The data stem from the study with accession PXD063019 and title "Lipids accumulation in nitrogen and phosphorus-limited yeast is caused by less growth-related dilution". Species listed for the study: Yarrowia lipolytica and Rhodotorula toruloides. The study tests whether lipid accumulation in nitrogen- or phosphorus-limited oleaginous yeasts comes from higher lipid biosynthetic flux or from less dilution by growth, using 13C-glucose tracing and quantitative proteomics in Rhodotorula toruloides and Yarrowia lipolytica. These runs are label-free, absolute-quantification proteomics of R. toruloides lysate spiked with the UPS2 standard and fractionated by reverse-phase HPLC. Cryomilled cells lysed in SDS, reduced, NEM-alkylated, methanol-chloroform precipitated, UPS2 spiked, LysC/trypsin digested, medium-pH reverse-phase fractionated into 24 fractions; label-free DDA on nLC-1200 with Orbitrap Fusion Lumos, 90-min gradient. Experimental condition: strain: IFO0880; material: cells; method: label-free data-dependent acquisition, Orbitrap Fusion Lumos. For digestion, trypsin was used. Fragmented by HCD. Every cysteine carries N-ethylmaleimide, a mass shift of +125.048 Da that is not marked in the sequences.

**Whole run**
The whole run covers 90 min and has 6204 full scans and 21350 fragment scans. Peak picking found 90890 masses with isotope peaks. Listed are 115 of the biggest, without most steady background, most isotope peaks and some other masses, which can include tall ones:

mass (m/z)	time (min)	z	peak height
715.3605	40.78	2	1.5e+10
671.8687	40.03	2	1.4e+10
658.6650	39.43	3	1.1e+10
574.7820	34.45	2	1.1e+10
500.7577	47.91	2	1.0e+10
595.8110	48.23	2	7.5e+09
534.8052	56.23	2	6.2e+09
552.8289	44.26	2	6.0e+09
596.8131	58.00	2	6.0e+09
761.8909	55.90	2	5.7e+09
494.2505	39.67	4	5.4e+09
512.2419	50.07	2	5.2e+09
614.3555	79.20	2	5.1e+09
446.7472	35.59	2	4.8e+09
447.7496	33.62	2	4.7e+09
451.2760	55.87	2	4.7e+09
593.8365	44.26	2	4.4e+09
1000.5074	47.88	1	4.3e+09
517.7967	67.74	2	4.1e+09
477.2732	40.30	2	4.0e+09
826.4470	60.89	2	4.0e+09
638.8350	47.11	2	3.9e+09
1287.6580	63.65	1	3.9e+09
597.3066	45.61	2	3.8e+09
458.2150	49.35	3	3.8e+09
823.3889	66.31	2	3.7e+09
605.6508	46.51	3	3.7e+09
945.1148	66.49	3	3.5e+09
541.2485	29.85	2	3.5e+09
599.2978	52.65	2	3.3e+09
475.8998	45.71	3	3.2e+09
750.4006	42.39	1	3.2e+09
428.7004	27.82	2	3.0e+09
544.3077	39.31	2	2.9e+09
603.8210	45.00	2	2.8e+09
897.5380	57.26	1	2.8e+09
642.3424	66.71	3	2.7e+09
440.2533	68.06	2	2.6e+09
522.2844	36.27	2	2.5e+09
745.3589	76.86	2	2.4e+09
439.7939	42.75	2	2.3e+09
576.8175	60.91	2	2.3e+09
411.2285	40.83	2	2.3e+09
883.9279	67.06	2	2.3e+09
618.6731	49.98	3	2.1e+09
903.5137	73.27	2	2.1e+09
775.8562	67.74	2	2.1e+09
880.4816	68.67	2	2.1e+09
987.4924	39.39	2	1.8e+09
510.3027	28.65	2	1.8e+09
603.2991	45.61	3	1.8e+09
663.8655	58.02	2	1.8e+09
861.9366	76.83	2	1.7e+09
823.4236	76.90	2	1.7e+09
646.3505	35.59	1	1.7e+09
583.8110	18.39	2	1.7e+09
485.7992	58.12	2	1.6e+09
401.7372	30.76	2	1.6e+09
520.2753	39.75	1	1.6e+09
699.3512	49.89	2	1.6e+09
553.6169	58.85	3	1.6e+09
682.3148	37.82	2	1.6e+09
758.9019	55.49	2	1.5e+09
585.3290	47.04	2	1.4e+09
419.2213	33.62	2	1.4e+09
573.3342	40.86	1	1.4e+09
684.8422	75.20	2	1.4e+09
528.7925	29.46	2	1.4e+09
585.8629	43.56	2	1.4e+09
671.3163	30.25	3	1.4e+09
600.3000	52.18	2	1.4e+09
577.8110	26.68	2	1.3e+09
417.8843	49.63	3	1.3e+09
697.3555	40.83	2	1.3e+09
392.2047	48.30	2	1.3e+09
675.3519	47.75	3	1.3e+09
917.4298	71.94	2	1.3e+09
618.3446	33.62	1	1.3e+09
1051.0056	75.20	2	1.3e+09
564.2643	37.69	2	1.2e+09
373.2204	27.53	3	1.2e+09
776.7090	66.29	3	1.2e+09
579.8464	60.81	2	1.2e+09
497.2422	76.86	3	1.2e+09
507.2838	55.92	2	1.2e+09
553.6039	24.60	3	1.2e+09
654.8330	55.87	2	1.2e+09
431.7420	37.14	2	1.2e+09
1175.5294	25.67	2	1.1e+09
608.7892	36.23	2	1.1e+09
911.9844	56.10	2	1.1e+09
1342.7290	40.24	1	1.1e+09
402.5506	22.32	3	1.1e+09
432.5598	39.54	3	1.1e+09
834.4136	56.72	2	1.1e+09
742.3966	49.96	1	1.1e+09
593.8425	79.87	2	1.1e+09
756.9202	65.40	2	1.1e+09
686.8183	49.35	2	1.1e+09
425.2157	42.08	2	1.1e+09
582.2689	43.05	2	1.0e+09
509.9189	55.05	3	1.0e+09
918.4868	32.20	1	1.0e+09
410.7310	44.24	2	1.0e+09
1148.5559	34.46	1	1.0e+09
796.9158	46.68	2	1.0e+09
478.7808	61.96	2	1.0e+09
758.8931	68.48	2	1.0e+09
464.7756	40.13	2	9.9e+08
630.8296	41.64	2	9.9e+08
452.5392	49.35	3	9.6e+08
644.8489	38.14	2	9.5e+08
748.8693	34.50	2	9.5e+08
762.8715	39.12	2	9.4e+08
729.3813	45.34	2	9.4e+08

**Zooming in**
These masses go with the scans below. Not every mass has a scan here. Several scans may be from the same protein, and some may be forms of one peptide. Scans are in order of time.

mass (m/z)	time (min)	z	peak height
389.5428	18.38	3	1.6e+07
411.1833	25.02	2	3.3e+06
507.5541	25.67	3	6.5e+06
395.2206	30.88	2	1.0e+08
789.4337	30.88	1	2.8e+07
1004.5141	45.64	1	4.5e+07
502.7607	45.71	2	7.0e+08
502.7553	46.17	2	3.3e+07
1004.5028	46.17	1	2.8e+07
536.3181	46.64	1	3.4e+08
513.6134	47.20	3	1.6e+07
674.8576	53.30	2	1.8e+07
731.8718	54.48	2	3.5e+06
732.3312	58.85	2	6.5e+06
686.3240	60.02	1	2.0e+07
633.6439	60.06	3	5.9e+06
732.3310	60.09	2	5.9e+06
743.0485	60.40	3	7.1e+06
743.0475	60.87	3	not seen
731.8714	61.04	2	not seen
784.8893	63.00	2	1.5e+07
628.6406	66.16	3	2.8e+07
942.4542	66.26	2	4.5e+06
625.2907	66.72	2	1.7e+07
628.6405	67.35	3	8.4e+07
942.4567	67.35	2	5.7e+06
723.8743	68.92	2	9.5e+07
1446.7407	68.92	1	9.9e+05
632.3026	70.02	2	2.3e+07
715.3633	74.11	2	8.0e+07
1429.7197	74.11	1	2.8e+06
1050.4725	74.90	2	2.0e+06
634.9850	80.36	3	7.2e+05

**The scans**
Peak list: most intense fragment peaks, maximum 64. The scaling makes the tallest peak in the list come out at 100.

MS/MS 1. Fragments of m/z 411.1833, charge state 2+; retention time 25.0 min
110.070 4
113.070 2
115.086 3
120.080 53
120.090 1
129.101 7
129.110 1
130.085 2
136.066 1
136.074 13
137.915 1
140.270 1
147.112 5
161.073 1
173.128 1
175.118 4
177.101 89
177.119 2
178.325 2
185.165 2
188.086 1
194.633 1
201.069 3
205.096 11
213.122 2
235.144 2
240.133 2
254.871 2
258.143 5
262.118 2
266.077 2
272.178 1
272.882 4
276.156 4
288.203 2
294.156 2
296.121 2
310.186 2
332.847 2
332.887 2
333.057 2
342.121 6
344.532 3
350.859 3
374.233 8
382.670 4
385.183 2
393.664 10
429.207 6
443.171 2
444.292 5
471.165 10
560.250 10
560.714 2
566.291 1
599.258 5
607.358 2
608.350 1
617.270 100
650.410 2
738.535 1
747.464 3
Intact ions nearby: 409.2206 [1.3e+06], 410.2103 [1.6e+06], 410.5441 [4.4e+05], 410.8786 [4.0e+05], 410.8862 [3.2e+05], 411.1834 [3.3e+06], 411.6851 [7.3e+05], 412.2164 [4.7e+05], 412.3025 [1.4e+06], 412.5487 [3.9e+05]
Best candidate: GFGM[+15.9949]HEK
Probability correct: 95%
Source protein: 6-phosphogluconate dehydrogenase, decarboxylating (AAT19DRAFT_15167, A0A2T0A6H7)
Labelled peaks:
  110.070 immonium H
  120.080 immonium F
  129.101 y1-H2O
  130.085 y1-NH3
  147.112 y1
  177.101 a2
  205.096 b2
  258.143 y2-H2O
  262.118 b3
  276.156 y2
  342.121 int. GM[+15.9949]H
  382.670 y6 2+
  471.165 int. GM[+15.9949]HE
  560.250 y4
  599.258 y5-H2O
  617.270 y5

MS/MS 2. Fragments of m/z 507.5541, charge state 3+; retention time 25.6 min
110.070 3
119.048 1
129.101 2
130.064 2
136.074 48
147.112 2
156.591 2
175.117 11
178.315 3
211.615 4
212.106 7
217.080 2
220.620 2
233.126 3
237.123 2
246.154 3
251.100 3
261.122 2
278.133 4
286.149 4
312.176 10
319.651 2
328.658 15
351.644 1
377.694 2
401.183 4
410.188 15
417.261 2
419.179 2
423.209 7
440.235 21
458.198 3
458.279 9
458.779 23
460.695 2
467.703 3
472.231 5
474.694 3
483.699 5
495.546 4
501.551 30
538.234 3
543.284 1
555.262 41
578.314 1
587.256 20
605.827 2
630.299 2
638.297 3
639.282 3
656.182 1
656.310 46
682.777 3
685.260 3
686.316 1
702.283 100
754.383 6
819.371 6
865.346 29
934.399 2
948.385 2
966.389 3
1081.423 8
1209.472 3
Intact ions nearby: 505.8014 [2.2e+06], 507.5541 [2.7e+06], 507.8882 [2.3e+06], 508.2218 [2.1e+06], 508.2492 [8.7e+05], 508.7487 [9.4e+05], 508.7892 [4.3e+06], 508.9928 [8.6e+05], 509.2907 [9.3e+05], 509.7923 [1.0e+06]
Best candidate: REWDDYTDQHR
Probability correct: 99%
Source protein: BY PROTMAP: gi|342320550|gb|EGU12490.1| Serine/threonine protein phosphatase PP2A-associated protein [Rhodotorula glutinis ATCC 204091] (FGENESH: predicted gene_7.88, A0A0K3CGX7)
Labelled peaks:
  110.070 immonium H
  136.074 immonium Y
  156.591 y2 2+
  175.117 y1
  212.106 y3-NH3 2+
  217.080 int. TD
  220.620 y3 2+
  278.133 y4 2+
  286.149 b2
  312.176 y2
  319.651 y5-H2O 2+
  328.658 y5 2+
  351.644 b5 2+
  401.183 y6-H2O 2+
  410.188 y6 2+
  423.209 y3-NH3
  440.235 y3
  467.703 y7 2+
  472.231 b3
  474.694 b7-H2O 2+
  483.699 b7 2+
  501.551 precursor-H2O 3+
  538.234 y4-NH3
  555.262 y4
  587.256 b4
  638.297 y5-H2O
  639.282 y5-NH3
  656.310 y5
  682.777 y10 2+
  685.260 b5-NH3
  702.283 b5
  819.371 y6
  865.346 b6
  934.399 y7
  948.385 b7-H2O
  966.389 b7
  1081.423 b8
  1209.472 b9

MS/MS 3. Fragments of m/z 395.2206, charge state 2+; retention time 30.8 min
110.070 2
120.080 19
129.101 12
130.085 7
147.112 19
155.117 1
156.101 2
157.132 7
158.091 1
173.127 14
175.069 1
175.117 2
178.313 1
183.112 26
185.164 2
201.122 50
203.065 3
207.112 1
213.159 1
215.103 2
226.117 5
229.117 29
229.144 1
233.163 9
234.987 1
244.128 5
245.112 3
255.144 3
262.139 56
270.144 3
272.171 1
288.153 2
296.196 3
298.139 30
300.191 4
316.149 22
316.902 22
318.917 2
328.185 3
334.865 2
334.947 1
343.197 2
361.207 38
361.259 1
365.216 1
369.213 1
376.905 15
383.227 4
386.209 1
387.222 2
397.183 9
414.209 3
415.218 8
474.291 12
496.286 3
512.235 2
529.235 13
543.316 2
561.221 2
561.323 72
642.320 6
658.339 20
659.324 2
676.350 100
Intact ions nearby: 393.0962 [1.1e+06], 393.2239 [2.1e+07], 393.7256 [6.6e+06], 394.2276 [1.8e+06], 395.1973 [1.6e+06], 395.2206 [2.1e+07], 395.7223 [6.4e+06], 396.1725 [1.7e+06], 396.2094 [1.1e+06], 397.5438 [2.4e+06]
Best candidate: LDSLVDK
Probability correct: 90%
Labelled peaks:
  129.101 y1-H2O
  130.085 y1-NH3
  147.112 y1
  175.069 int. DS-CO
  185.164 int. LV-CO
  201.122 a2
  203.065 int. DS
  213.159 int. LV
  215.103 int. VD
  229.117 b2
  244.128 y2-H2O
  245.112 y2-NH3
  262.139 y2
  288.153 a3
  298.139 b3-H2O
  300.191 int. SLV
  316.149 b3
  328.185 int. LVD
  343.197 y3-H2O
  361.207 y3
  415.218 int. DSLV
  474.291 y4
  543.316 y5-H2O
  561.323 y5
  658.339 y6-H2O
  659.324 y6-NH3
  676.350 y6

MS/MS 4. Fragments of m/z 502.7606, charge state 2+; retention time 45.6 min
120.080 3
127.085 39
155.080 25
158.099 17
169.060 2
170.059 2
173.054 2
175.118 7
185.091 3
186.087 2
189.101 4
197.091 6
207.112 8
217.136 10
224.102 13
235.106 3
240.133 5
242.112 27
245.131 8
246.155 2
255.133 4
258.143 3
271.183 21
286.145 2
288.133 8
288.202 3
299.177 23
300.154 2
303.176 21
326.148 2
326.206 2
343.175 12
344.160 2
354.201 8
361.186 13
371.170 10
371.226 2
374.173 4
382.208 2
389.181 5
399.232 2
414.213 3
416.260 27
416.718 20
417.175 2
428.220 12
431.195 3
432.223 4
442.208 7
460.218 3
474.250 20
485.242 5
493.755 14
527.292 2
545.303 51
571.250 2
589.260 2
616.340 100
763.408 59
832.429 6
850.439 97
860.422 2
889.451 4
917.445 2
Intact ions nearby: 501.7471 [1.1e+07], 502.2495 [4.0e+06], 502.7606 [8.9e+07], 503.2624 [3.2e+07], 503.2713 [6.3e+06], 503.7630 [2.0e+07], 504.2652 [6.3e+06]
Best candidate: GPSFAELGAR
Probability correct: 99%
Source protein: Prohibitin (AAT19DRAFT_9801, A0A2T0A100)
Labelled peaks:
  120.080 immonium F
  127.085 a2
  155.080 b2
  175.118 y1
  185.091 int. PS
  207.112 int. SF-CO
  224.102 b3-H2O
  235.106 int. SF
  242.112 b3
  246.155 y2
  300.154 int. ELG
  303.176 y3
  361.186 a4
  371.170 b4-H2O
  382.208 y7 2+
  389.181 b4
  399.232 y4-NH3
  416.260 y4
  416.718 y8-H2O 2+
  432.223 a5
  442.208 b5-H2O
  460.218 b5
  474.250 y9 2+
  493.755 precursor-H2O 2+
  527.292 y5-H2O
  545.303 y5
  571.250 b6-H2O
  589.260 b6
  616.340 y6
  763.408 y7
  832.429 y8-H2O
  850.439 y8

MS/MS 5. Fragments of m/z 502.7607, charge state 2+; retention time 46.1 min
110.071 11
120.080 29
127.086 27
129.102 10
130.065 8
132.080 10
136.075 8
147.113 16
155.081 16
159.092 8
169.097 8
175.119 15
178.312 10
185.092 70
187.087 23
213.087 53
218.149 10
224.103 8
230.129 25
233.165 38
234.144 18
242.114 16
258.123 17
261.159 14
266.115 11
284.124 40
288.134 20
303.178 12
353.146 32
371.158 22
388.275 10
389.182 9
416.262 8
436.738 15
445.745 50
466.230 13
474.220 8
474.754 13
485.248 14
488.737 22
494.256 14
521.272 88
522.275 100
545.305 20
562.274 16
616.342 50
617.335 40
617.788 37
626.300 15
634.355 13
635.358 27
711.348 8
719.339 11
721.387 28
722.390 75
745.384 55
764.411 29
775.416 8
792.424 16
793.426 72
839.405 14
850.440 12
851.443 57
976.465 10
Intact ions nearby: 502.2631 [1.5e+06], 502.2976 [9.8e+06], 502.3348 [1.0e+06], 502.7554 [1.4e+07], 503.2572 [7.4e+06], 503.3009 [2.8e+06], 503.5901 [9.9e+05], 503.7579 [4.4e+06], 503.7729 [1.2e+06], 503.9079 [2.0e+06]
The same precursor as scan 4. Shared peaks include scan 4's b3, b4, y1, y3, y4, y5, y6 and y8.
Best candidate: GPSFAELGAR
Probability correct: 90%
Source protein: Prohibitin (AAT19DRAFT_9801, A0A2T0A100)
Labelled peaks:
  120.080 immonium F
  127.086 a2
  155.081 b2
  175.119 y1
  224.103 b3-H2O
  242.114 b3
  303.178 y3
  389.182 b4
  416.262 y4
  545.305 y5
  616.342 y6
  850.440 y8

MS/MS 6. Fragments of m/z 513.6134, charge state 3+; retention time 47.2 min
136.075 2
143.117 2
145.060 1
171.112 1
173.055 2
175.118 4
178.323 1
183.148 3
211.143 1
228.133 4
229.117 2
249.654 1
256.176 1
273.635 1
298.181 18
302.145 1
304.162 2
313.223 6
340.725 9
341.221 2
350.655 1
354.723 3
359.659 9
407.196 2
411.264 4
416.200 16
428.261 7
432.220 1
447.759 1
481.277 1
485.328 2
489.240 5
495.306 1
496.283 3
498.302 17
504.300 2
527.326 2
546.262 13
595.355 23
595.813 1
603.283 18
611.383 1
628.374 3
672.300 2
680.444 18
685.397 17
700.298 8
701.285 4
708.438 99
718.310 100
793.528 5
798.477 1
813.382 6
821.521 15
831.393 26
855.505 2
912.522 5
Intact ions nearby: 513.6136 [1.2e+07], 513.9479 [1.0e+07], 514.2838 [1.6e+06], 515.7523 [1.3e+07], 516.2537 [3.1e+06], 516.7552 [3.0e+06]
Best candidate: VRLEPIIN[+0.9840]GGGQER
Probability correct: 99%
Source protein: cysteine desulfurase (FGENESH: predicted gene_4.213, A0A0K3CHA4)
Labelled peaks:
  145.060 int. N[+0.9840]G-CO
  173.055 int. N[+0.9840]G
  175.118 y1
  183.148 int. PI-CO
  211.143 int. PI
  229.117 int. IN[+0.9840]
  249.654 b4 2+
  256.176 b2
  273.635 y5 2+
  298.181 b5 2+
  302.145 y6 2+
  304.162 y2
  350.655 y7-H2O 2+
  354.723 b6 2+
  359.659 y7 2+
  407.196 y8-H2O 2+
  411.264 b7 2+
  416.200 y8 2+
  432.220 y3
  481.277 b4-NH3
  489.240 y4
  496.283 int. RLEP
  498.302 b4
  546.262 y5
  595.355 b5
  603.283 y6
  680.444 a6
  700.298 y7-H2O
  701.285 y7-NH3
  708.438 b6
  718.310 y7
  793.528 a7
  813.382 y8-H2O
  821.521 b7
  831.393 y8

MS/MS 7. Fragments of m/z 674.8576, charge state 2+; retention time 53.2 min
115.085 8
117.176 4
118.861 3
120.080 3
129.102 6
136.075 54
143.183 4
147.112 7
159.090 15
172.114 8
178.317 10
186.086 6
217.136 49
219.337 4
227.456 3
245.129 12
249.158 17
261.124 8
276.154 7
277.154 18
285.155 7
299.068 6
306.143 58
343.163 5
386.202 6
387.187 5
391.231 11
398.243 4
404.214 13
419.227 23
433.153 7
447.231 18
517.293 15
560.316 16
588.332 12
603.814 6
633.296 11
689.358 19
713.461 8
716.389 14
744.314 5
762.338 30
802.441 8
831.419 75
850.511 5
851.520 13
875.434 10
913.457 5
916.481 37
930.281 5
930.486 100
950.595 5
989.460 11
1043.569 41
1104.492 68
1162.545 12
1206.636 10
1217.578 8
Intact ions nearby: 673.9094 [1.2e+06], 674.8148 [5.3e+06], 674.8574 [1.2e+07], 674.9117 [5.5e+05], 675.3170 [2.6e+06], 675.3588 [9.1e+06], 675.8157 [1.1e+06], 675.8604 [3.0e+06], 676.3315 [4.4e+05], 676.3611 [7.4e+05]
Best candidate: AAYLVDQALQEK
Probability correct: 99%
Source protein: Prohibitin (AAT19DRAFT_9801, A0A2T0A100)
Labelled peaks:
  115.085 a2
  129.102 y1-H2O
  136.075 immonium Y
  147.112 y1
  249.158 int. YL-CO
  276.154 y2
  277.154 int. YL
  306.143 b3
  386.202 y3-H2O
  387.187 y3-NH3
  391.231 a4
  404.214 y3
  419.227 b4
  517.293 y4
  588.332 y5
  603.814 y10 2+
  716.389 y6
  831.419 y7
  913.457 y8-NH3
  930.486 y8
  1043.569 y9
  1206.636 y10
Likely also present: MIDNLEWNGEK, charge 2, m/z 674.81; its peaks: b2 245.129, y5 633.296, y6 762.338, y8 989.460, y9 1104.492, y10 1217.578

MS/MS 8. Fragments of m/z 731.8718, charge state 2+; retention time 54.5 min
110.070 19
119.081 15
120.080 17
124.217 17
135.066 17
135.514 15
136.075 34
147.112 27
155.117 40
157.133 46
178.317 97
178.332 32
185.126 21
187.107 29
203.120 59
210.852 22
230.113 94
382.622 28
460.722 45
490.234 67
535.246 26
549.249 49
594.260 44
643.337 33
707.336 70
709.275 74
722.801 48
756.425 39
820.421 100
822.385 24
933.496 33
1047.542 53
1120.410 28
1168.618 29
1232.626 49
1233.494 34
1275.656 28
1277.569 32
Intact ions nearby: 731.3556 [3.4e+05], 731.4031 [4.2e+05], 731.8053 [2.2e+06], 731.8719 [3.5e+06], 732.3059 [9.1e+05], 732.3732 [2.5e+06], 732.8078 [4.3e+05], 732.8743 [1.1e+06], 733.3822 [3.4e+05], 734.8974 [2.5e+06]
Best candidate: VMGQNLILNM[+15.9949]ADK
Probability correct: 99%
Source protein: 6-phosphogluconate dehydrogenase, decarboxylating (AAT19DRAFT_15167, A0A2T0A6H7)
Labelled peaks:
  147.112 y1
  203.120 a2
  594.260 y5
  643.337 y6-CH4SO
  707.336 y6
  756.425 y7-CH4SO
  820.421 y7
  933.496 y8
  1047.542 y9
  1232.626 y11

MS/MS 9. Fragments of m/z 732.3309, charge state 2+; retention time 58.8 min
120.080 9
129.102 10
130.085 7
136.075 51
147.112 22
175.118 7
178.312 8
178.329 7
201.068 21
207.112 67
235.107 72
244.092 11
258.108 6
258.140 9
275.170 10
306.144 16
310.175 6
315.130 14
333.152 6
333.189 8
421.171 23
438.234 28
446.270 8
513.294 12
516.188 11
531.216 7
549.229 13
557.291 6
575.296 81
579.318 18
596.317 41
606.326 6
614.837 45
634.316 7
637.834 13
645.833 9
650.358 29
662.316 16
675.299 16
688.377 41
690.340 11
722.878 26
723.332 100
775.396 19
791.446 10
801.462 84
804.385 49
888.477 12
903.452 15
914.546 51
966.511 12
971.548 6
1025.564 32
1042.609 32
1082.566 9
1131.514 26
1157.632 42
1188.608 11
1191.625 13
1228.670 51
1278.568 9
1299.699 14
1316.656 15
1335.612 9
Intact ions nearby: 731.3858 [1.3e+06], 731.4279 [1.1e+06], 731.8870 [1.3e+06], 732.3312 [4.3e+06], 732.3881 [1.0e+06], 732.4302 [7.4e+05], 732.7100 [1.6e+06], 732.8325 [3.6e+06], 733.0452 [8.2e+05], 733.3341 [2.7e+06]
Best candidate: QGFCVNDELASR
Probability correct: 99%
Source protein: BY PROTMAP: gi|472588286|gb|EMS25758.1| nucleoporin Pom152 [Rhodosporidium toruloides NP11] gi|647396073|emb|CDR38095.1| RHTO0S03e03422g1_1 [Rhodosporidium toruloides] (FGENESH: predicted gene_8.175, A0A0K3CFG7)
Labelled peaks:
  120.080 immonium F
  175.118 y1
  333.152 b3
  333.189 y3
  446.270 y4
  690.340 y6
  723.332 precursor-H2O 2+
  804.385 y7
  903.452 y8
  1131.514 y9
  1278.568 y10
  1335.612 y11

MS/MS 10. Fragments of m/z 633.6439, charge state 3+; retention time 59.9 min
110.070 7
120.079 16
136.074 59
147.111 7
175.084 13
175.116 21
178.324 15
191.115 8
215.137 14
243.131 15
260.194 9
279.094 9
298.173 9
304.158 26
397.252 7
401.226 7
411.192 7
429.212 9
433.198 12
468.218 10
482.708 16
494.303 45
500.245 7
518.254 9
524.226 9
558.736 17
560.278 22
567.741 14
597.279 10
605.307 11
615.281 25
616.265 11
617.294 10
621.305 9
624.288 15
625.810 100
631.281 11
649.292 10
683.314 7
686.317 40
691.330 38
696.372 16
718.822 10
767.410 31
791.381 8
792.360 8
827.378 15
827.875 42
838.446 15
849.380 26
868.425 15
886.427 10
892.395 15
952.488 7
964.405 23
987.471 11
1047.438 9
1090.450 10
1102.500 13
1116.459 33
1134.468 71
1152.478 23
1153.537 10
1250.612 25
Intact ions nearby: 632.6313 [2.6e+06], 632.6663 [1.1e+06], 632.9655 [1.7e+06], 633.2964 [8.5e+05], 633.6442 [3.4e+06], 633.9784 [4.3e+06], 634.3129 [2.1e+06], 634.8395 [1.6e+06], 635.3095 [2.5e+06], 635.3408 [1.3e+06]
Best candidate: YGPSLMPGGSNAAW[+15.9949]PHIK
Probability correct: 90%
Source protein: 6-phosphogluconate dehydrogenase, decarboxylating (AAT19DRAFT_15167, A0A2T0A6H7)
Labelled peaks:
  110.070 immonium H
  136.074 immonium Y
  147.111 y1
  260.194 y2
  298.173 int. PSL
  397.252 y3
  429.212 int. PSLM
  494.303 y4
  500.245 b5-H2O
  518.254 b5
  560.278 y16 3+
  617.294 y12-NH3 2+
  625.810 y12 2+
  631.281 b6-H2O
  649.292 b6
  691.330 y13 2+
  696.372 y5
  767.410 y6
  791.381 y15 2+
  838.446 y7
  868.425 y17 2+
  952.488 y8
  1250.612 y12

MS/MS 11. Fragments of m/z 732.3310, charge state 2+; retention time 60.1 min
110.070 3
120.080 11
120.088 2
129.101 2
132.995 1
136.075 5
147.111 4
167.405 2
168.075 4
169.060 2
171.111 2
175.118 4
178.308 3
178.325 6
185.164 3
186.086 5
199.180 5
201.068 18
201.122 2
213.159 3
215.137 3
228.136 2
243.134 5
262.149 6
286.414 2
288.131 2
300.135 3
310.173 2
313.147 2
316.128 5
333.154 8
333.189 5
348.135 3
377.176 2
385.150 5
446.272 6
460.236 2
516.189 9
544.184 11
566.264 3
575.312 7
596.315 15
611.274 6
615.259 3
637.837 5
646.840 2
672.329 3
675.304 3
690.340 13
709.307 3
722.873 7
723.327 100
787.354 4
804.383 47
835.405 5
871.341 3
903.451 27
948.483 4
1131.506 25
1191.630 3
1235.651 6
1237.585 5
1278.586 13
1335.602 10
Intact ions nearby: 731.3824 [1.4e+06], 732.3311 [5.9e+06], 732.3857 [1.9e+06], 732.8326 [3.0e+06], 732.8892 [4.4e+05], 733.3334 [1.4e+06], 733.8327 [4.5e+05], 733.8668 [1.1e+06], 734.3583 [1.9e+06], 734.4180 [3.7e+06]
Same precursor as scan 9. The peaks in common include scan 9's y3, y4, y6, y7, y8, y9, y10 and y11.
Best candidate: QGFCVNDELASR
Probability correct: 99%
Source protein: BY PROTMAP: gi|472588286|gb|EMS25758.1| nucleoporin Pom152 [Rhodosporidium toruloides NP11] gi|647396073|emb|CDR38095.1| RHTO0S03e03422g1_1 [Rhodosporidium toruloides] (FGENESH: predicted gene_8.175, A0A0K3CFG7)
Labelled peaks:
  120.080 immonium F
  168.075 b2-H2O
  169.060 b2-NH3
  175.118 y1
  186.086 b2
  215.137 int. EL-CO
  243.134 int. EL
  262.149 y2
  316.128 b3-NH3
  333.154 b3
  333.189 y3
  446.272 y4
  544.184 b4-NH3
  566.264 y9 2+
  575.312 y5
  672.329 y6-H2O
  690.340 y6
  723.327 precursor-H2O 2+
  787.354 y7-NH3
  804.383 y7
  871.341 b7-H2O
  903.451 y8
  1131.506 y9
  1278.586 y10
  1335.602 y11

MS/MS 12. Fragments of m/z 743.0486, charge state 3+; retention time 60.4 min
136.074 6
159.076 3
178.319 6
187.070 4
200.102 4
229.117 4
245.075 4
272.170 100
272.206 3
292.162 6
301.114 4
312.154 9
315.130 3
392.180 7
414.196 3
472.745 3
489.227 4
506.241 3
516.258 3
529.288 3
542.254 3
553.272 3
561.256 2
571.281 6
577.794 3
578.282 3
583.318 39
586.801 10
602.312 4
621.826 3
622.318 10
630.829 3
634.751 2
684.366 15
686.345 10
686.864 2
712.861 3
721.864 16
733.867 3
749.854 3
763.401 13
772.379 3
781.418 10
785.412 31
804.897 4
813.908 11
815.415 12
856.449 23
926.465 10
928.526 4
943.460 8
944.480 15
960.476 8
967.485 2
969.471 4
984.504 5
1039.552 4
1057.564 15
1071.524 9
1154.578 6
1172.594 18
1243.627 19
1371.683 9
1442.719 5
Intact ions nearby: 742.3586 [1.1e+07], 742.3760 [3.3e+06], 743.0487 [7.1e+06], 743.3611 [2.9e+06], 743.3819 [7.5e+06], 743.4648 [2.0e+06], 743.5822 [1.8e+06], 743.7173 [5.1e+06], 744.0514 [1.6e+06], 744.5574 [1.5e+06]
Best candidate: EDLGRPIYLDAQATTPVDPR
Probability correct: 99%
Source protein: cysteine desulfurase (FGENESH: predicted gene_4.213, A0A0K3CHA4)
Labelled peaks:
  136.074 immonium Y
  159.076 int. DA-CO
  187.070 int. DA
  200.102 int. AQ
  229.117 int. DL
  245.075 b2
  272.170 y2
  292.162 y5 2+
  312.154 int. PVD
  315.130 int. DAQ
  392.180 int. YLD
  472.745 b8 2+
  529.288 b9 2+
  553.272 b5-H2O
  571.281 b5
  577.794 b10-H2O 2+
  578.282 b10-NH3 2+
  583.318 y5
  586.801 b10 2+
  602.312 int. PIYLD
  622.318 b11 2+
  684.366 y6
  686.345 b12 2+
  712.861 b13-H2O 2+
  721.864 b13 2+
  763.401 b7-H2O
  781.418 b7
  785.412 y7
  813.908 b15-H2O 2+
  856.449 y8
  926.465 b8-H2O
  944.480 b8
  967.485 y9-NH3
  984.504 y9
  1039.552 b9-H2O
  1057.564 b9
  1154.578 b10-H2O
  1172.594 b10
  1243.627 b11
  1371.683 b12
  1442.719 b13

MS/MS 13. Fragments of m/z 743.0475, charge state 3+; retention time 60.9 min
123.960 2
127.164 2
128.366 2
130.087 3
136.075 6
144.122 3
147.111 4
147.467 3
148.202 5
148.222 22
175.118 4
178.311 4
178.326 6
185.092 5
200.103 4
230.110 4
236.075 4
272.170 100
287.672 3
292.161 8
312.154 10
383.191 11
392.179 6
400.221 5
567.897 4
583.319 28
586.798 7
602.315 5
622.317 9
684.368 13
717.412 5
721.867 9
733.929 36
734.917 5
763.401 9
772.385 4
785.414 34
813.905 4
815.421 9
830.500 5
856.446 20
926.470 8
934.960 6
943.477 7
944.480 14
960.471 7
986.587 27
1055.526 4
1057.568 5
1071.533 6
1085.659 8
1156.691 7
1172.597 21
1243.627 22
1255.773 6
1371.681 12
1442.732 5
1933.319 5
The same precursor as scan 12. Shared peaks include scan 12's b13, b13 2+, y2, y5, y5 2+, y6, y7 and y8.
Best candidate: EDLGRPIYLDAQATTPVDPR
Probability correct: 99%
Source protein: cysteine desulfurase (FGENESH: predicted gene_4.213, A0A0K3CHA4)
Labelled peaks:
  136.075 immonium Y
  175.118 y1
  200.103 int. AQ
  272.170 y2
  292.161 y5 2+
  312.154 int. PVD
  392.179 int. YLD
  583.319 y5
  586.798 b10 2+
  602.315 int. PIYLD
  622.317 b11 2+
  684.368 y6
  721.867 b13 2+
  763.401 b7-H2O
  772.385 b14 2+
  785.414 y7
  813.905 b15-H2O 2+
  856.446 y8
  926.470 b8-H2O
  944.480 b8
  1057.568 b9
  1172.597 b10
  1243.627 b11
  1371.681 b12
  1442.732 b13

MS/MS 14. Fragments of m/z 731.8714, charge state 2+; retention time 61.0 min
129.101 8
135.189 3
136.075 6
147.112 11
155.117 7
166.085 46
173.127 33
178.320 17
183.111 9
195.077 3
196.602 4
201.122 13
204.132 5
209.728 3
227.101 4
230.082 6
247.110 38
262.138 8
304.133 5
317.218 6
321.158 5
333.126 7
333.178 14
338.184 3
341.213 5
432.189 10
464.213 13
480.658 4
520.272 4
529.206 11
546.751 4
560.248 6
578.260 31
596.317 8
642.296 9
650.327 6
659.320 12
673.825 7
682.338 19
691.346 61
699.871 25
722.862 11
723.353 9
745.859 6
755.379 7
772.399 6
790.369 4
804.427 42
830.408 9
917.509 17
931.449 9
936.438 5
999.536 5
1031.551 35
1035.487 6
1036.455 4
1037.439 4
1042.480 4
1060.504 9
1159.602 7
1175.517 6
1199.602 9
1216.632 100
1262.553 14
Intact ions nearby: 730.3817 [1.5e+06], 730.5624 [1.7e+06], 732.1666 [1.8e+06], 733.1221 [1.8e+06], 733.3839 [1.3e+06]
Best candidate: VM[+15.9949]GQNLILNMADK
Probability correct: 99%
Source protein: 6-phosphogluconate dehydrogenase, decarboxylating (AAT19DRAFT_15167, A0A2T0A6H7)
Labelled peaks:
  129.101 y1-H2O
  147.112 y1
  183.111 b2-CH4SO
  247.110 b2
  262.138 y2
  304.133 b3
  333.178 y3
  432.189 b4
  464.213 y4
  529.206 b5-NH3
  560.248 y5-H2O
  578.260 y5
  642.296 b6-NH3
  659.320 b6
  673.825 y12-NH3 2+
  682.338 y12 2+
  691.346 y6
  699.871 precursor-CH4SO 2+
  722.862 precursor-H2O 2+
  723.353 precursor-NH3 2+
  755.379 b7-NH3
  772.399 b7
  804.427 y7
  917.509 y8
  999.536 b9
  1031.551 y9
  1159.602 y10
  1199.602 y11-NH3
  1216.632 y11

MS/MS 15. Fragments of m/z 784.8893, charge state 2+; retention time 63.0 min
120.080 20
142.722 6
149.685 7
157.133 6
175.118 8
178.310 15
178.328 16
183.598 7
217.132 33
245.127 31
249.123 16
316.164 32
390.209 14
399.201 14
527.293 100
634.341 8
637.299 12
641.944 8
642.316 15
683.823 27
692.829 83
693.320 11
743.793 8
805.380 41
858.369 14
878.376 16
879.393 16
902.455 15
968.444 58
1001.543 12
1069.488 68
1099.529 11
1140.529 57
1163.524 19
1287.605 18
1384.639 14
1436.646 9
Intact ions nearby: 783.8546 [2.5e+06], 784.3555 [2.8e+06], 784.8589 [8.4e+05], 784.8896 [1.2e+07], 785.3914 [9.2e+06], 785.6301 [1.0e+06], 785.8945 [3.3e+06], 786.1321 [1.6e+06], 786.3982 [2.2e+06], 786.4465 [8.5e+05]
Best candidate: LAPFATYYDPSAPR
Probability correct: 99%
Source protein: Glycosyl transferase family 64 domain-domain containing protein (AAT19DRAFT_10973, A0A2S9ZYH9)
Labelled peaks:
  120.080 immonium F
  157.133 a2
  175.118 y1
  217.132 int. PF-CO
  245.127 int. PF
  316.164 int. APF
  527.293 y5
  642.316 y6
  683.823 y12-H2O 2+
  692.829 y12 2+
  805.380 y7
  968.444 y8
  1069.488 y9
  1140.529 y10
  1287.605 y11
  1384.639 y12

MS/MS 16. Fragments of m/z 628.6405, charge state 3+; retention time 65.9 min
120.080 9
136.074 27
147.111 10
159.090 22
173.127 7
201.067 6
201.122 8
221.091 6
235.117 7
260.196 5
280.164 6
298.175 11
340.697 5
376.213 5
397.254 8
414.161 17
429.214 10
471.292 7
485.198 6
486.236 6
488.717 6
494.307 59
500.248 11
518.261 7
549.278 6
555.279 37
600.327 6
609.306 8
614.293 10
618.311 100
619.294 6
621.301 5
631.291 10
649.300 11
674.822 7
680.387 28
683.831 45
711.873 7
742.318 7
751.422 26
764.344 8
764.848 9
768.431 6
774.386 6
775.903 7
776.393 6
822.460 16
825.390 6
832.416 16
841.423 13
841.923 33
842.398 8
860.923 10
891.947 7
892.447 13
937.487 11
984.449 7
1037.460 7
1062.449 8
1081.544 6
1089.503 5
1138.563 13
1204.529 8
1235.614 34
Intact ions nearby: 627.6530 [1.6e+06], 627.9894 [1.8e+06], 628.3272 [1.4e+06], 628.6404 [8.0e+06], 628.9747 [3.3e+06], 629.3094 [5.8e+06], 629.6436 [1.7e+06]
Compared with scan 10, the neutral mass is about 15.01 Da lighter. Recurring here: that scan's b5, b6, y1, y2, y3 and y4. Moved by the same mass, divided by the ion's charge: scan 10's y8 to 937.487, y12 to 1235.614, y12 2+ to 618.311, y13 2+ to 683.831, y16 3+ to 555.279.
Best candidate: YGPSLMPGGSN[+0.9840]AAWPHIK
Probability correct: 99%
Source protein: 6-phosphogluconate dehydrogenase, decarboxylating (AAT19DRAFT_15167, A0A2T0A6H7)
Labelled peaks:
  136.074 immonium Y
  147.111 y1
  159.090 immonium W
  173.127 int. SL-CO
  201.122 int. SL
  221.091 b2
  235.117 int. PH
  260.196 y2
  280.164 int. PSL-H2O
  298.175 int. PSL
  340.697 y5 2+
  376.213 y6 2+
  397.254 y3
  414.161 int. PGGSN[+0.9840]
  429.214 int. PSLM
  485.198 int. PGGSN[+0.9840]A
  494.307 y4
  500.248 b5-H2O
  518.261 b5
  555.279 y16 3+
  609.306 y12-H2O 2+
  618.311 y12 2+
  621.301 a6
  631.291 b6-H2O
  649.300 b6
  674.822 y13-H2O 2+
  680.387 y5
  683.831 y13 2+
  751.422 y6
  822.460 y7
  832.416 y16 2+
  860.923 y17 2+
  937.487 y8
  1062.449 b11
  1081.544 y10
  1138.563 y11
  1204.529 b13
  1235.614 y12

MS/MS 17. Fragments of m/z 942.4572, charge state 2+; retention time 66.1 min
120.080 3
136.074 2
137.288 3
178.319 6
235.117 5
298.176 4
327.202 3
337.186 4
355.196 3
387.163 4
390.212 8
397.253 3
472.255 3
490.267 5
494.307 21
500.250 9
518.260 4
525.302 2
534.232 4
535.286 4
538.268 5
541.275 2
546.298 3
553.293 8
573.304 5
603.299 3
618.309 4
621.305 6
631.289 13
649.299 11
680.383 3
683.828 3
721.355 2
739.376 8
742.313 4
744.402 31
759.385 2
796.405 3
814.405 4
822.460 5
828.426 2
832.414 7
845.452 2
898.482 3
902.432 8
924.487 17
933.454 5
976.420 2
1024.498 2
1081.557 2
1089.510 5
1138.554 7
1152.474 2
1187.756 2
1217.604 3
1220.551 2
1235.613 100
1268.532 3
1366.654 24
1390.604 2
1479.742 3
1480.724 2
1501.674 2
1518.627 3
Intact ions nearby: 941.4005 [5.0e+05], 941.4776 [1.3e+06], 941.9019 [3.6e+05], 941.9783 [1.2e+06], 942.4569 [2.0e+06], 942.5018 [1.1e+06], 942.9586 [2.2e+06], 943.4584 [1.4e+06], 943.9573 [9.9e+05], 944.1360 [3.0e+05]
Same neutral mass as scan 16, at another charge and at about the same time. Recurring here: that scan's y4, y5, y7, y11, y12, y12 2+, y13 2+ and y16 2+.
Best candidate: YGPSLMPGGSN[+0.9840]AAWPHIK
Probability correct: 95%
Source protein: 6-phosphogluconate dehydrogenase, decarboxylating (AAT19DRAFT_15167, A0A2T0A6H7)
Labelled peaks:
  136.074 immonium Y
  235.117 int. PH
  298.176 int. PSL
  355.196 int. GPSL
  387.163 b4-H2O
  397.253 y3
  490.267 a5
  494.307 y4
  500.250 b5-H2O
  518.260 b5
  541.275 y10 2+
  618.309 y12 2+
  621.305 a6
  631.289 b6-H2O
  649.299 b6
  680.383 y5
  683.828 y13 2+
  822.460 y7
  832.414 y16 2+
  933.454 precursor-H2O 2+
  1138.554 y11
  1217.604 y12-H2O
  1235.613 y12
  1366.654 y13
  1390.604 b14
  1479.742 y14

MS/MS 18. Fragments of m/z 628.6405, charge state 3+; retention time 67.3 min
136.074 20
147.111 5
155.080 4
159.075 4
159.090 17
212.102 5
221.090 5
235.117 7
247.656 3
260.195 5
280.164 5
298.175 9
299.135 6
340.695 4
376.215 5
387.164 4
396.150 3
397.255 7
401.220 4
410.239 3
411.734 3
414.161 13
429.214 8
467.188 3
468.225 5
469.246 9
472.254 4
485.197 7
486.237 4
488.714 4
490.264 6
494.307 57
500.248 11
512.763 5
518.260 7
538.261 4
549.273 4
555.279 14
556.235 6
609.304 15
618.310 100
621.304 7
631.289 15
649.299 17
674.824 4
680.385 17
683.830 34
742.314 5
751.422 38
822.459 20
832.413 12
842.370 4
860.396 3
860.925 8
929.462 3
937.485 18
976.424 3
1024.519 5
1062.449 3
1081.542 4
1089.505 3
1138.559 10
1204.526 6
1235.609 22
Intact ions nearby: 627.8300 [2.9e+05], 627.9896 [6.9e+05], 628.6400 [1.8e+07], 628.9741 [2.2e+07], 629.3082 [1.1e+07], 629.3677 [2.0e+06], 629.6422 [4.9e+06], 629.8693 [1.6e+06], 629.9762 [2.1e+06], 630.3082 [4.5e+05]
The same precursor as scan 16. Shared peaks include that scan's y10, y11, y12, y12 2+, y13 2+, y16 2+, y16 3+ and y17 2+.
Best candidate: YGPSLMPGGSN[+0.9840]AAWPHIK
Probability correct: 99%
Source protein: 6-phosphogluconate dehydrogenase, decarboxylating (AAT19DRAFT_15167, A0A2T0A6H7)
Labelled peaks:
  136.074 immonium Y
  147.111 y1
  155.080 int. GP
  159.090 immonium W
  212.102 int. PGG
  221.090 b2
  235.117 int. PH
  247.656 y4 2+
  260.195 y2
  280.164 int. PSL-H2O
  298.175 int. PSL
  299.135 int. PGGS
  340.695 y5 2+
  376.215 y6 2+
  387.164 b4-H2O
  397.255 y3
  411.734 y7 2+
  414.161 int. PGGSN[+0.9840]
  429.214 int. PSLM
  469.246 y8 2+
  485.197 int. PGGSN[+0.9840]A
  490.264 a5
  494.307 y4
  500.248 b5-H2O
  512.763 y9 2+
  518.260 b5
  555.279 y16 3+
  609.304 y12-H2O 2+
  618.310 y12 2+
  621.304 a6
  631.289 b6-H2O
  649.299 b6
  674.824 y13-H2O 2+
  680.385 y5
  683.830 y13 2+
  751.422 y6
  822.459 y7
  832.413 y16 2+
  860.396 b9
  860.925 y17 2+
  937.485 y8
  1024.519 y9
  1062.449 b11
  1081.542 y10
  1138.559 y11
  1204.526 b13
  1235.609 y12

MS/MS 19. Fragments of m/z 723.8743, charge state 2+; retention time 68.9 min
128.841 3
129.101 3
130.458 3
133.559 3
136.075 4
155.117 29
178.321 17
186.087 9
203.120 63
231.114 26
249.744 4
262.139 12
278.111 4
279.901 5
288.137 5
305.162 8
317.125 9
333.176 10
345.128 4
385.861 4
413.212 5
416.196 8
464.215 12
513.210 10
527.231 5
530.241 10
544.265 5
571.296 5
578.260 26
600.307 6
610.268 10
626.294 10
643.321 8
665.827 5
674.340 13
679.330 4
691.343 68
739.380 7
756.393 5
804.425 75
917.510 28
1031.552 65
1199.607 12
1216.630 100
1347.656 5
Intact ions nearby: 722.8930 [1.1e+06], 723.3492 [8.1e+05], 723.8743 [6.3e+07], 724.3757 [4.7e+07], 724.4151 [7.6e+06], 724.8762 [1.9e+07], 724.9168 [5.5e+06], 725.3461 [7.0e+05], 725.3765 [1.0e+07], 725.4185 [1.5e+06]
Against scan 14, the neutral mass is about 15.99 Da lighter. Recurring here: scan 14's y3, y4, y5, y6, y7, y8, y9 and y11. Moved by the same mass, divided by the ion's charge: scan 14's b2 to 231.114, b3 to 288.137, b4 to 416.196, b6 to 643.321, y12 2+ to 674.340.
Best candidate: VMGQNLILNMADK
Probability correct: 99%
Source protein: 6-phosphogluconate dehydrogenase, decarboxylating (AAT19DRAFT_15167, A0A2T0A6H7)
Labelled peaks:
  129.101 y1-H2O
  186.087 int. GQ
  203.120 a2
  231.114 b2
  262.139 y2
  288.137 b3
  317.125 int. MGQ
  333.176 y3
  413.212 int. GQNL
  416.196 b4
  464.215 y4
  513.210 b5-NH3
  530.241 b5
  578.260 y5
  600.307 y11-NH3 2+
  626.294 b6-NH3
  643.321 b6
  665.827 y12-NH3 2+
  674.340 y12 2+
  691.343 y6
  739.380 b7-NH3
  804.425 y7
  917.510 y8
  1031.552 y9
  1199.607 y11-NH3
  1216.630 y11

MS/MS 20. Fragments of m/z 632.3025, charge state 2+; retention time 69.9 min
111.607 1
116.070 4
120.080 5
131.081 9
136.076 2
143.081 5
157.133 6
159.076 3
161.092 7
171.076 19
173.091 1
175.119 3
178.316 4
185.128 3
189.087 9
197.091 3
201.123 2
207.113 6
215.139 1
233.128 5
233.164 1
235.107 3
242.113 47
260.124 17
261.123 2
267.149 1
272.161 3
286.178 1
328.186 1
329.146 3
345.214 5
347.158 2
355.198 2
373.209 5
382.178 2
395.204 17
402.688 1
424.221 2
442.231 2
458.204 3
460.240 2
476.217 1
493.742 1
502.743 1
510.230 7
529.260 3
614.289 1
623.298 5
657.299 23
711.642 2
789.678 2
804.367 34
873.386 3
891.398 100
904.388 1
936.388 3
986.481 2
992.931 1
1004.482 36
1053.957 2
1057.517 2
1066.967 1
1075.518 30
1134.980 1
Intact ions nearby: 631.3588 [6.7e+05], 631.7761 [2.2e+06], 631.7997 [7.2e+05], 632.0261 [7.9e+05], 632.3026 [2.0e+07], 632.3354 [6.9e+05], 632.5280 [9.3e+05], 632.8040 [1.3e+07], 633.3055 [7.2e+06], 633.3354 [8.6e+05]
Best candidate: STALSFFDGYR
Probability correct: 99%
Source protein: 6-phosphogluconate dehydrogenase, decarboxylating (AAT19DRAFT_15167, A0A2T0A6H7)
Labelled peaks:
  120.080 immonium F
  136.076 immonium Y
  157.133 int. AL-CO
  161.092 a2
  171.076 b2-H2O
  173.091 int. TA
  175.119 y1
  185.128 int. AL
  189.087 b2
  201.123 int. LS
  207.113 int. SF-CO
  235.107 int. SF
  242.113 b3-H2O
  260.124 b3
  272.161 int. ALS
  286.178 int. TAL
  345.214 a4
  355.198 b4-H2O
  373.209 b4
  382.178 int. SFF
  395.204 y3
  402.688 y6 2+
  442.231 b5-H2O
  460.240 b5
  493.742 y8-H2O 2+
  502.743 y8 2+
  510.230 y4
  529.260 y9-H2O 2+
  623.298 precursor-H2O 2+
  657.299 y5
  804.367 y6
  873.386 y7-H2O
  891.398 y7
  986.481 y8-H2O
  1004.482 y8
  1057.517 y9-H2O
  1075.518 y9

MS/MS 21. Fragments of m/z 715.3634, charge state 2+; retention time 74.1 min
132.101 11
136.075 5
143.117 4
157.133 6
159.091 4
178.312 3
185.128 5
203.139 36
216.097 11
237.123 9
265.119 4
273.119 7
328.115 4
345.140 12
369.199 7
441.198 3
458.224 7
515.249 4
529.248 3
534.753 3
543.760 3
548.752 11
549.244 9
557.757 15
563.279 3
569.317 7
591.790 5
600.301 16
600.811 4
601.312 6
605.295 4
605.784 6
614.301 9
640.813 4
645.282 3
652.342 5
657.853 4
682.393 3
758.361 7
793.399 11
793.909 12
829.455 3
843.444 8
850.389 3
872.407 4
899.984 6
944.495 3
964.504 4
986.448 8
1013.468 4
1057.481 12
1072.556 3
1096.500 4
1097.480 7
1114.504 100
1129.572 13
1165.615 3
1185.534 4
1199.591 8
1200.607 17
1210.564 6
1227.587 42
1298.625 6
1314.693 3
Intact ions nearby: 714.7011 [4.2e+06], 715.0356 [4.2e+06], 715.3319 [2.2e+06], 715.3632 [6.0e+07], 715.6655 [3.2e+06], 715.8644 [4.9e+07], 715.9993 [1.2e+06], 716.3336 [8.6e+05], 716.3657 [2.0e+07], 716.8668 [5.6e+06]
Best candidate: TYGWHLNNAGIAL
Probability correct: 99%
Source protein: 6-phosphogluconate dehydrogenase, decarboxylating (AAT19DRAFT_15167, A0A2T0A6H7)
Labelled peaks:
  132.101 y1
  136.075 immonium Y
  159.091 immonium W
  185.128 y2-H2O
  203.139 y2
  237.123 a2
  265.119 b2
  529.248 b9 2+
  548.752 b10-H2O 2+
  549.244 b10-NH3 2+
  557.757 b10 2+
  605.295 b11-H2O 2+
  605.784 b11-NH3 2+
  614.301 b11 2+
  640.813 b12-H2O 2+
  645.282 b5
  758.361 b6
  872.407 b7
  986.448 b8
  1057.481 b9
  1096.500 b10-H2O
  1097.480 b10-NH3
  1114.504 b10
  1165.615 y11
  1199.591 a11
  1210.564 b11-NH3
  1227.587 b11
  1298.625 b12

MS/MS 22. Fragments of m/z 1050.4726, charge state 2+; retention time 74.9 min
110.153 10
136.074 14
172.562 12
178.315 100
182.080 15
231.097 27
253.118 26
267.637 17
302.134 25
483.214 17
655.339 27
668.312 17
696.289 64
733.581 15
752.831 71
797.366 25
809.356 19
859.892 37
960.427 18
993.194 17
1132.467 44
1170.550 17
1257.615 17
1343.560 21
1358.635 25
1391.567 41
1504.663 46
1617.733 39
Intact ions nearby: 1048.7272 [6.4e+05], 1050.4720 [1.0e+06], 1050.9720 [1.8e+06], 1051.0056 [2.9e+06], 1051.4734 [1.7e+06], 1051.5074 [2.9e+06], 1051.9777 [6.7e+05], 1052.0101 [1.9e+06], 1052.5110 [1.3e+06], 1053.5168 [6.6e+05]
Best candidate: M[+15.9949]VHNGIEYGDMQLITEAY
Probability correct: 55%
Lower-ranked matches: MVH[+15.9949]NGIEYGDMQLITEAY (45%)
Too few site-determining ions to place the modification firmly.
Source protein: 6-phosphogluconate dehydrogenase, decarboxylating (AAT19DRAFT_15167, A0A2T0A6H7)
Labelled peaks (best match):
  136.074 immonium Y
  182.080 y1
  231.097 int. TE
  253.118 y2
  302.134 int. TEA
  483.214 y4
  668.312 b6
  696.289 b12 2+
  752.831 b13 2+
  797.366 b7
  859.892 b15 2+
  960.427 b8
  1132.467 b10
  1391.567 b12
  1504.663 b13
  1617.733 b14

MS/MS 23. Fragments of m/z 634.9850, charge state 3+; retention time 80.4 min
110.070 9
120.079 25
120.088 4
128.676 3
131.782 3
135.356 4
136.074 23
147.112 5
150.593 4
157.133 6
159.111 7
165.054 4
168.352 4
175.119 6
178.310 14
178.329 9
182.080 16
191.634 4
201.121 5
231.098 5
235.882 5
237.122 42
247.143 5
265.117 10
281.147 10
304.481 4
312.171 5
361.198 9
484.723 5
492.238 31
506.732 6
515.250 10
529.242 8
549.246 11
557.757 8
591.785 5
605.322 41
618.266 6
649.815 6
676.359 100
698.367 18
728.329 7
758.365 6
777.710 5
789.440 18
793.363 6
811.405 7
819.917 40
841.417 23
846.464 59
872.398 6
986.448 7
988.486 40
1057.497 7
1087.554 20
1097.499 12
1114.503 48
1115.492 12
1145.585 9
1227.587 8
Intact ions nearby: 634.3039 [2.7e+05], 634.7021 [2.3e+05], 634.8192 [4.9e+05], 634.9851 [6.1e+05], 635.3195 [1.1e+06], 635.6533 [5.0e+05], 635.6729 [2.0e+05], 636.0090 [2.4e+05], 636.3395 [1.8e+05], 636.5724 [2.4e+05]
Compared with scan 21, the neutral mass is about 473.22 Da heavier. The peaks in common include scan 21's b2, b6, b7, b8, b9 2+, b10, b10 2+ and b11. Moved by the same mass: that scan's y1 to 605.322 (y4 here), y2 to 676.359 (y5 here).
Best candidate: TYGWHLNNAGIALMWR
Probability correct: 99%
Source protein: 6-phosphogluconate dehydrogenase, decarboxylating (AAT19DRAFT_15167, A0A2T0A6H7)
Labelled peaks:
  110.070 immonium H
  136.074 immonium Y
  175.119 y1
  237.122 a2
  265.117 b2
  361.198 y2
  484.723 b8-H2O 2+
  492.238 y3
  529.242 b9 2+
  549.246 b10-NH3 2+
  557.757 b10 2+
  605.322 y4
  649.815 b12 2+
  676.359 y5
  698.367 y12 2+
  758.365 b6
  789.440 y6
  811.405 y14-NH3 2+
  819.917 y14 2+
  846.464 y7
  872.398 b7
  986.448 b8
  1114.503 b10
  1145.585 y10
  1227.587 b11

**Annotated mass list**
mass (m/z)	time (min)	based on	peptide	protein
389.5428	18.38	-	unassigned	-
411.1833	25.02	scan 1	GFGM[+15.9949]HEK	6-phosphogluconate dehydrogenase, decarboxylating (A0A2T0A6H7)
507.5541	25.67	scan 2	REWDDYTDQHR	BY PROTMAP: gi|342320550|gb|EGU12490.1| Serine/threonine protein phosphatase PP2A-associated protein [Rhodotorula glutinis ATCC 204091] (A0A0K3CGX7)
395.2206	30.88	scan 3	LDSLVDK	-
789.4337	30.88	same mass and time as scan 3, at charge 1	LDSLVDK	-
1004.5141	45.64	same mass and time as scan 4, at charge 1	GPSFAELGAR	Prohibitin (A0A2T0A100)
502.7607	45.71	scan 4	GPSFAELGAR	Prohibitin (A0A2T0A100)
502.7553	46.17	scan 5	GPSFAELGAR	Prohibitin (A0A2T0A100)
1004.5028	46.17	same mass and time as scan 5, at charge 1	GPSFAELGAR	Prohibitin (A0A2T0A100)
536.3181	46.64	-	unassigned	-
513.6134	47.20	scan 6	VRLEPIIN[+0.9840]GGGQER	cysteine desulfurase (A0A0K3CHA4)
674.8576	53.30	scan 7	AAYLVDQALQEK	Prohibitin (A0A2T0A100)
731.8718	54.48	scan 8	VMGQNLILNM[+15.9949]ADK	6-phosphogluconate dehydrogenase, decarboxylating (A0A2T0A6H7)
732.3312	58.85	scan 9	QGFCVNDELASR	BY PROTMAP: gi|472588286|gb|EMS25758.1| nucleoporin Pom152 [Rhodosporidium toruloides NP11] gi|647396073|emb|CDR38095.1| RHTO0S03e03422g1_1 [Rhodosporidium toruloides] (A0A0K3CFG7)
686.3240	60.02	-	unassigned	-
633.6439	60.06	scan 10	YGPSLMPGGSNAAW[+15.9949]PHIK	6-phosphogluconate dehydrogenase, decarboxylating (A0A2T0A6H7)
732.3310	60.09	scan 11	QGFCVNDELASR	BY PROTMAP: gi|472588286|gb|EMS25758.1| nucleoporin Pom152 [Rhodosporidium toruloides NP11] gi|647396073|emb|CDR38095.1| RHTO0S03e03422g1_1 [Rhodosporidium toruloides] (A0A0K3CFG7)
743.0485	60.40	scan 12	EDLGRPIYLDAQATTPVDPR	cysteine desulfurase (A0A0K3CHA4)
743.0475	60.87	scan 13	EDLGRPIYLDAQATTPVDPR	cysteine desulfurase (A0A0K3CHA4)
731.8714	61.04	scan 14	VM[+15.9949]GQNLILNMADK	6-phosphogluconate dehydrogenase, decarboxylating (A0A2T0A6H7)
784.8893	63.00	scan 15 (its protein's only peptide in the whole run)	LAPFATYYDPSAPR	Glycosyl transferase family 64 domain-domain containing protein (A0A2S9ZYH9) (rests on one peptide)
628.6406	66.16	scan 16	YGPSLMPGGSN[+0.9840]AAWPHIK	6-phosphogluconate dehydrogenase, decarboxylating (A0A2T0A6H7)
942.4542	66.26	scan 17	YGPSLMPGGSN[+0.9840]AAWPHIK	6-phosphogluconate dehydrogenase, decarboxylating (A0A2T0A6H7)
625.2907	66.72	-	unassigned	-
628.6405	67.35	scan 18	YGPSLMPGGSN[+0.9840]AAWPHIK	6-phosphogluconate dehydrogenase, decarboxylating (A0A2T0A6H7)
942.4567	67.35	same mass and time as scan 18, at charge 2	YGPSLMPGGSN[+0.9840]AAWPHIK	6-phosphogluconate dehydrogenase, decarboxylating (A0A2T0A6H7)
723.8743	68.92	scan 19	VMGQNLILNMADK	6-phosphogluconate dehydrogenase, decarboxylating (A0A2T0A6H7)
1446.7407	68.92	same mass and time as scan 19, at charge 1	VMGQNLILNMADK	6-phosphogluconate dehydrogenase, decarboxylating (A0A2T0A6H7)
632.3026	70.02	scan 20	STALSFFDGYR	6-phosphogluconate dehydrogenase, decarboxylating (A0A2T0A6H7)
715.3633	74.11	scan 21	TYGWHLNNAGIAL	6-phosphogluconate dehydrogenase, decarboxylating (A0A2T0A6H7)
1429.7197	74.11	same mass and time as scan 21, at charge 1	TYGWHLNNAGIAL	6-phosphogluconate dehydrogenase, decarboxylating (A0A2T0A6H7)
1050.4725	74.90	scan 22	M[+15.9949]VHNGIEYGDMQLITEAY (site uncertain)	6-phosphogluconate dehydrogenase, decarboxylating (A0A2T0A6H7)
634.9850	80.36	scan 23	TYGWHLNNAGIALMWR	6-phosphogluconate dehydrogenase, decarboxylating (A0A2T0A6H7)

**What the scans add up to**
- Scans 1, 8, 10, 14, 16, 17, 18, 19, 20, 21, 22 and 23: 7 peptides of 6-phosphogluconate dehydrogenase, decarboxylating (AAT19DRAFT_15167, A0A2T0A6H7). These scans cover residues 15-27, 139-156, 186-203, 209-215, 349-364 and 425-435 of its 491 residues.
- Scans 4, 5 and 7: 2 peptides of Prohibitin (AAT19DRAFT_9801, A0A2T0A100). These scans cover residues 5-14 and 236-247 of its 320 residues.
- Scans 6, 12 and 13: 2 peptides of cysteine desulfurase (FGENESH: predicted gene_4.213, A0A0K3CHA4). These scans cover residues 120-139 and 344-357 of its 524 residues.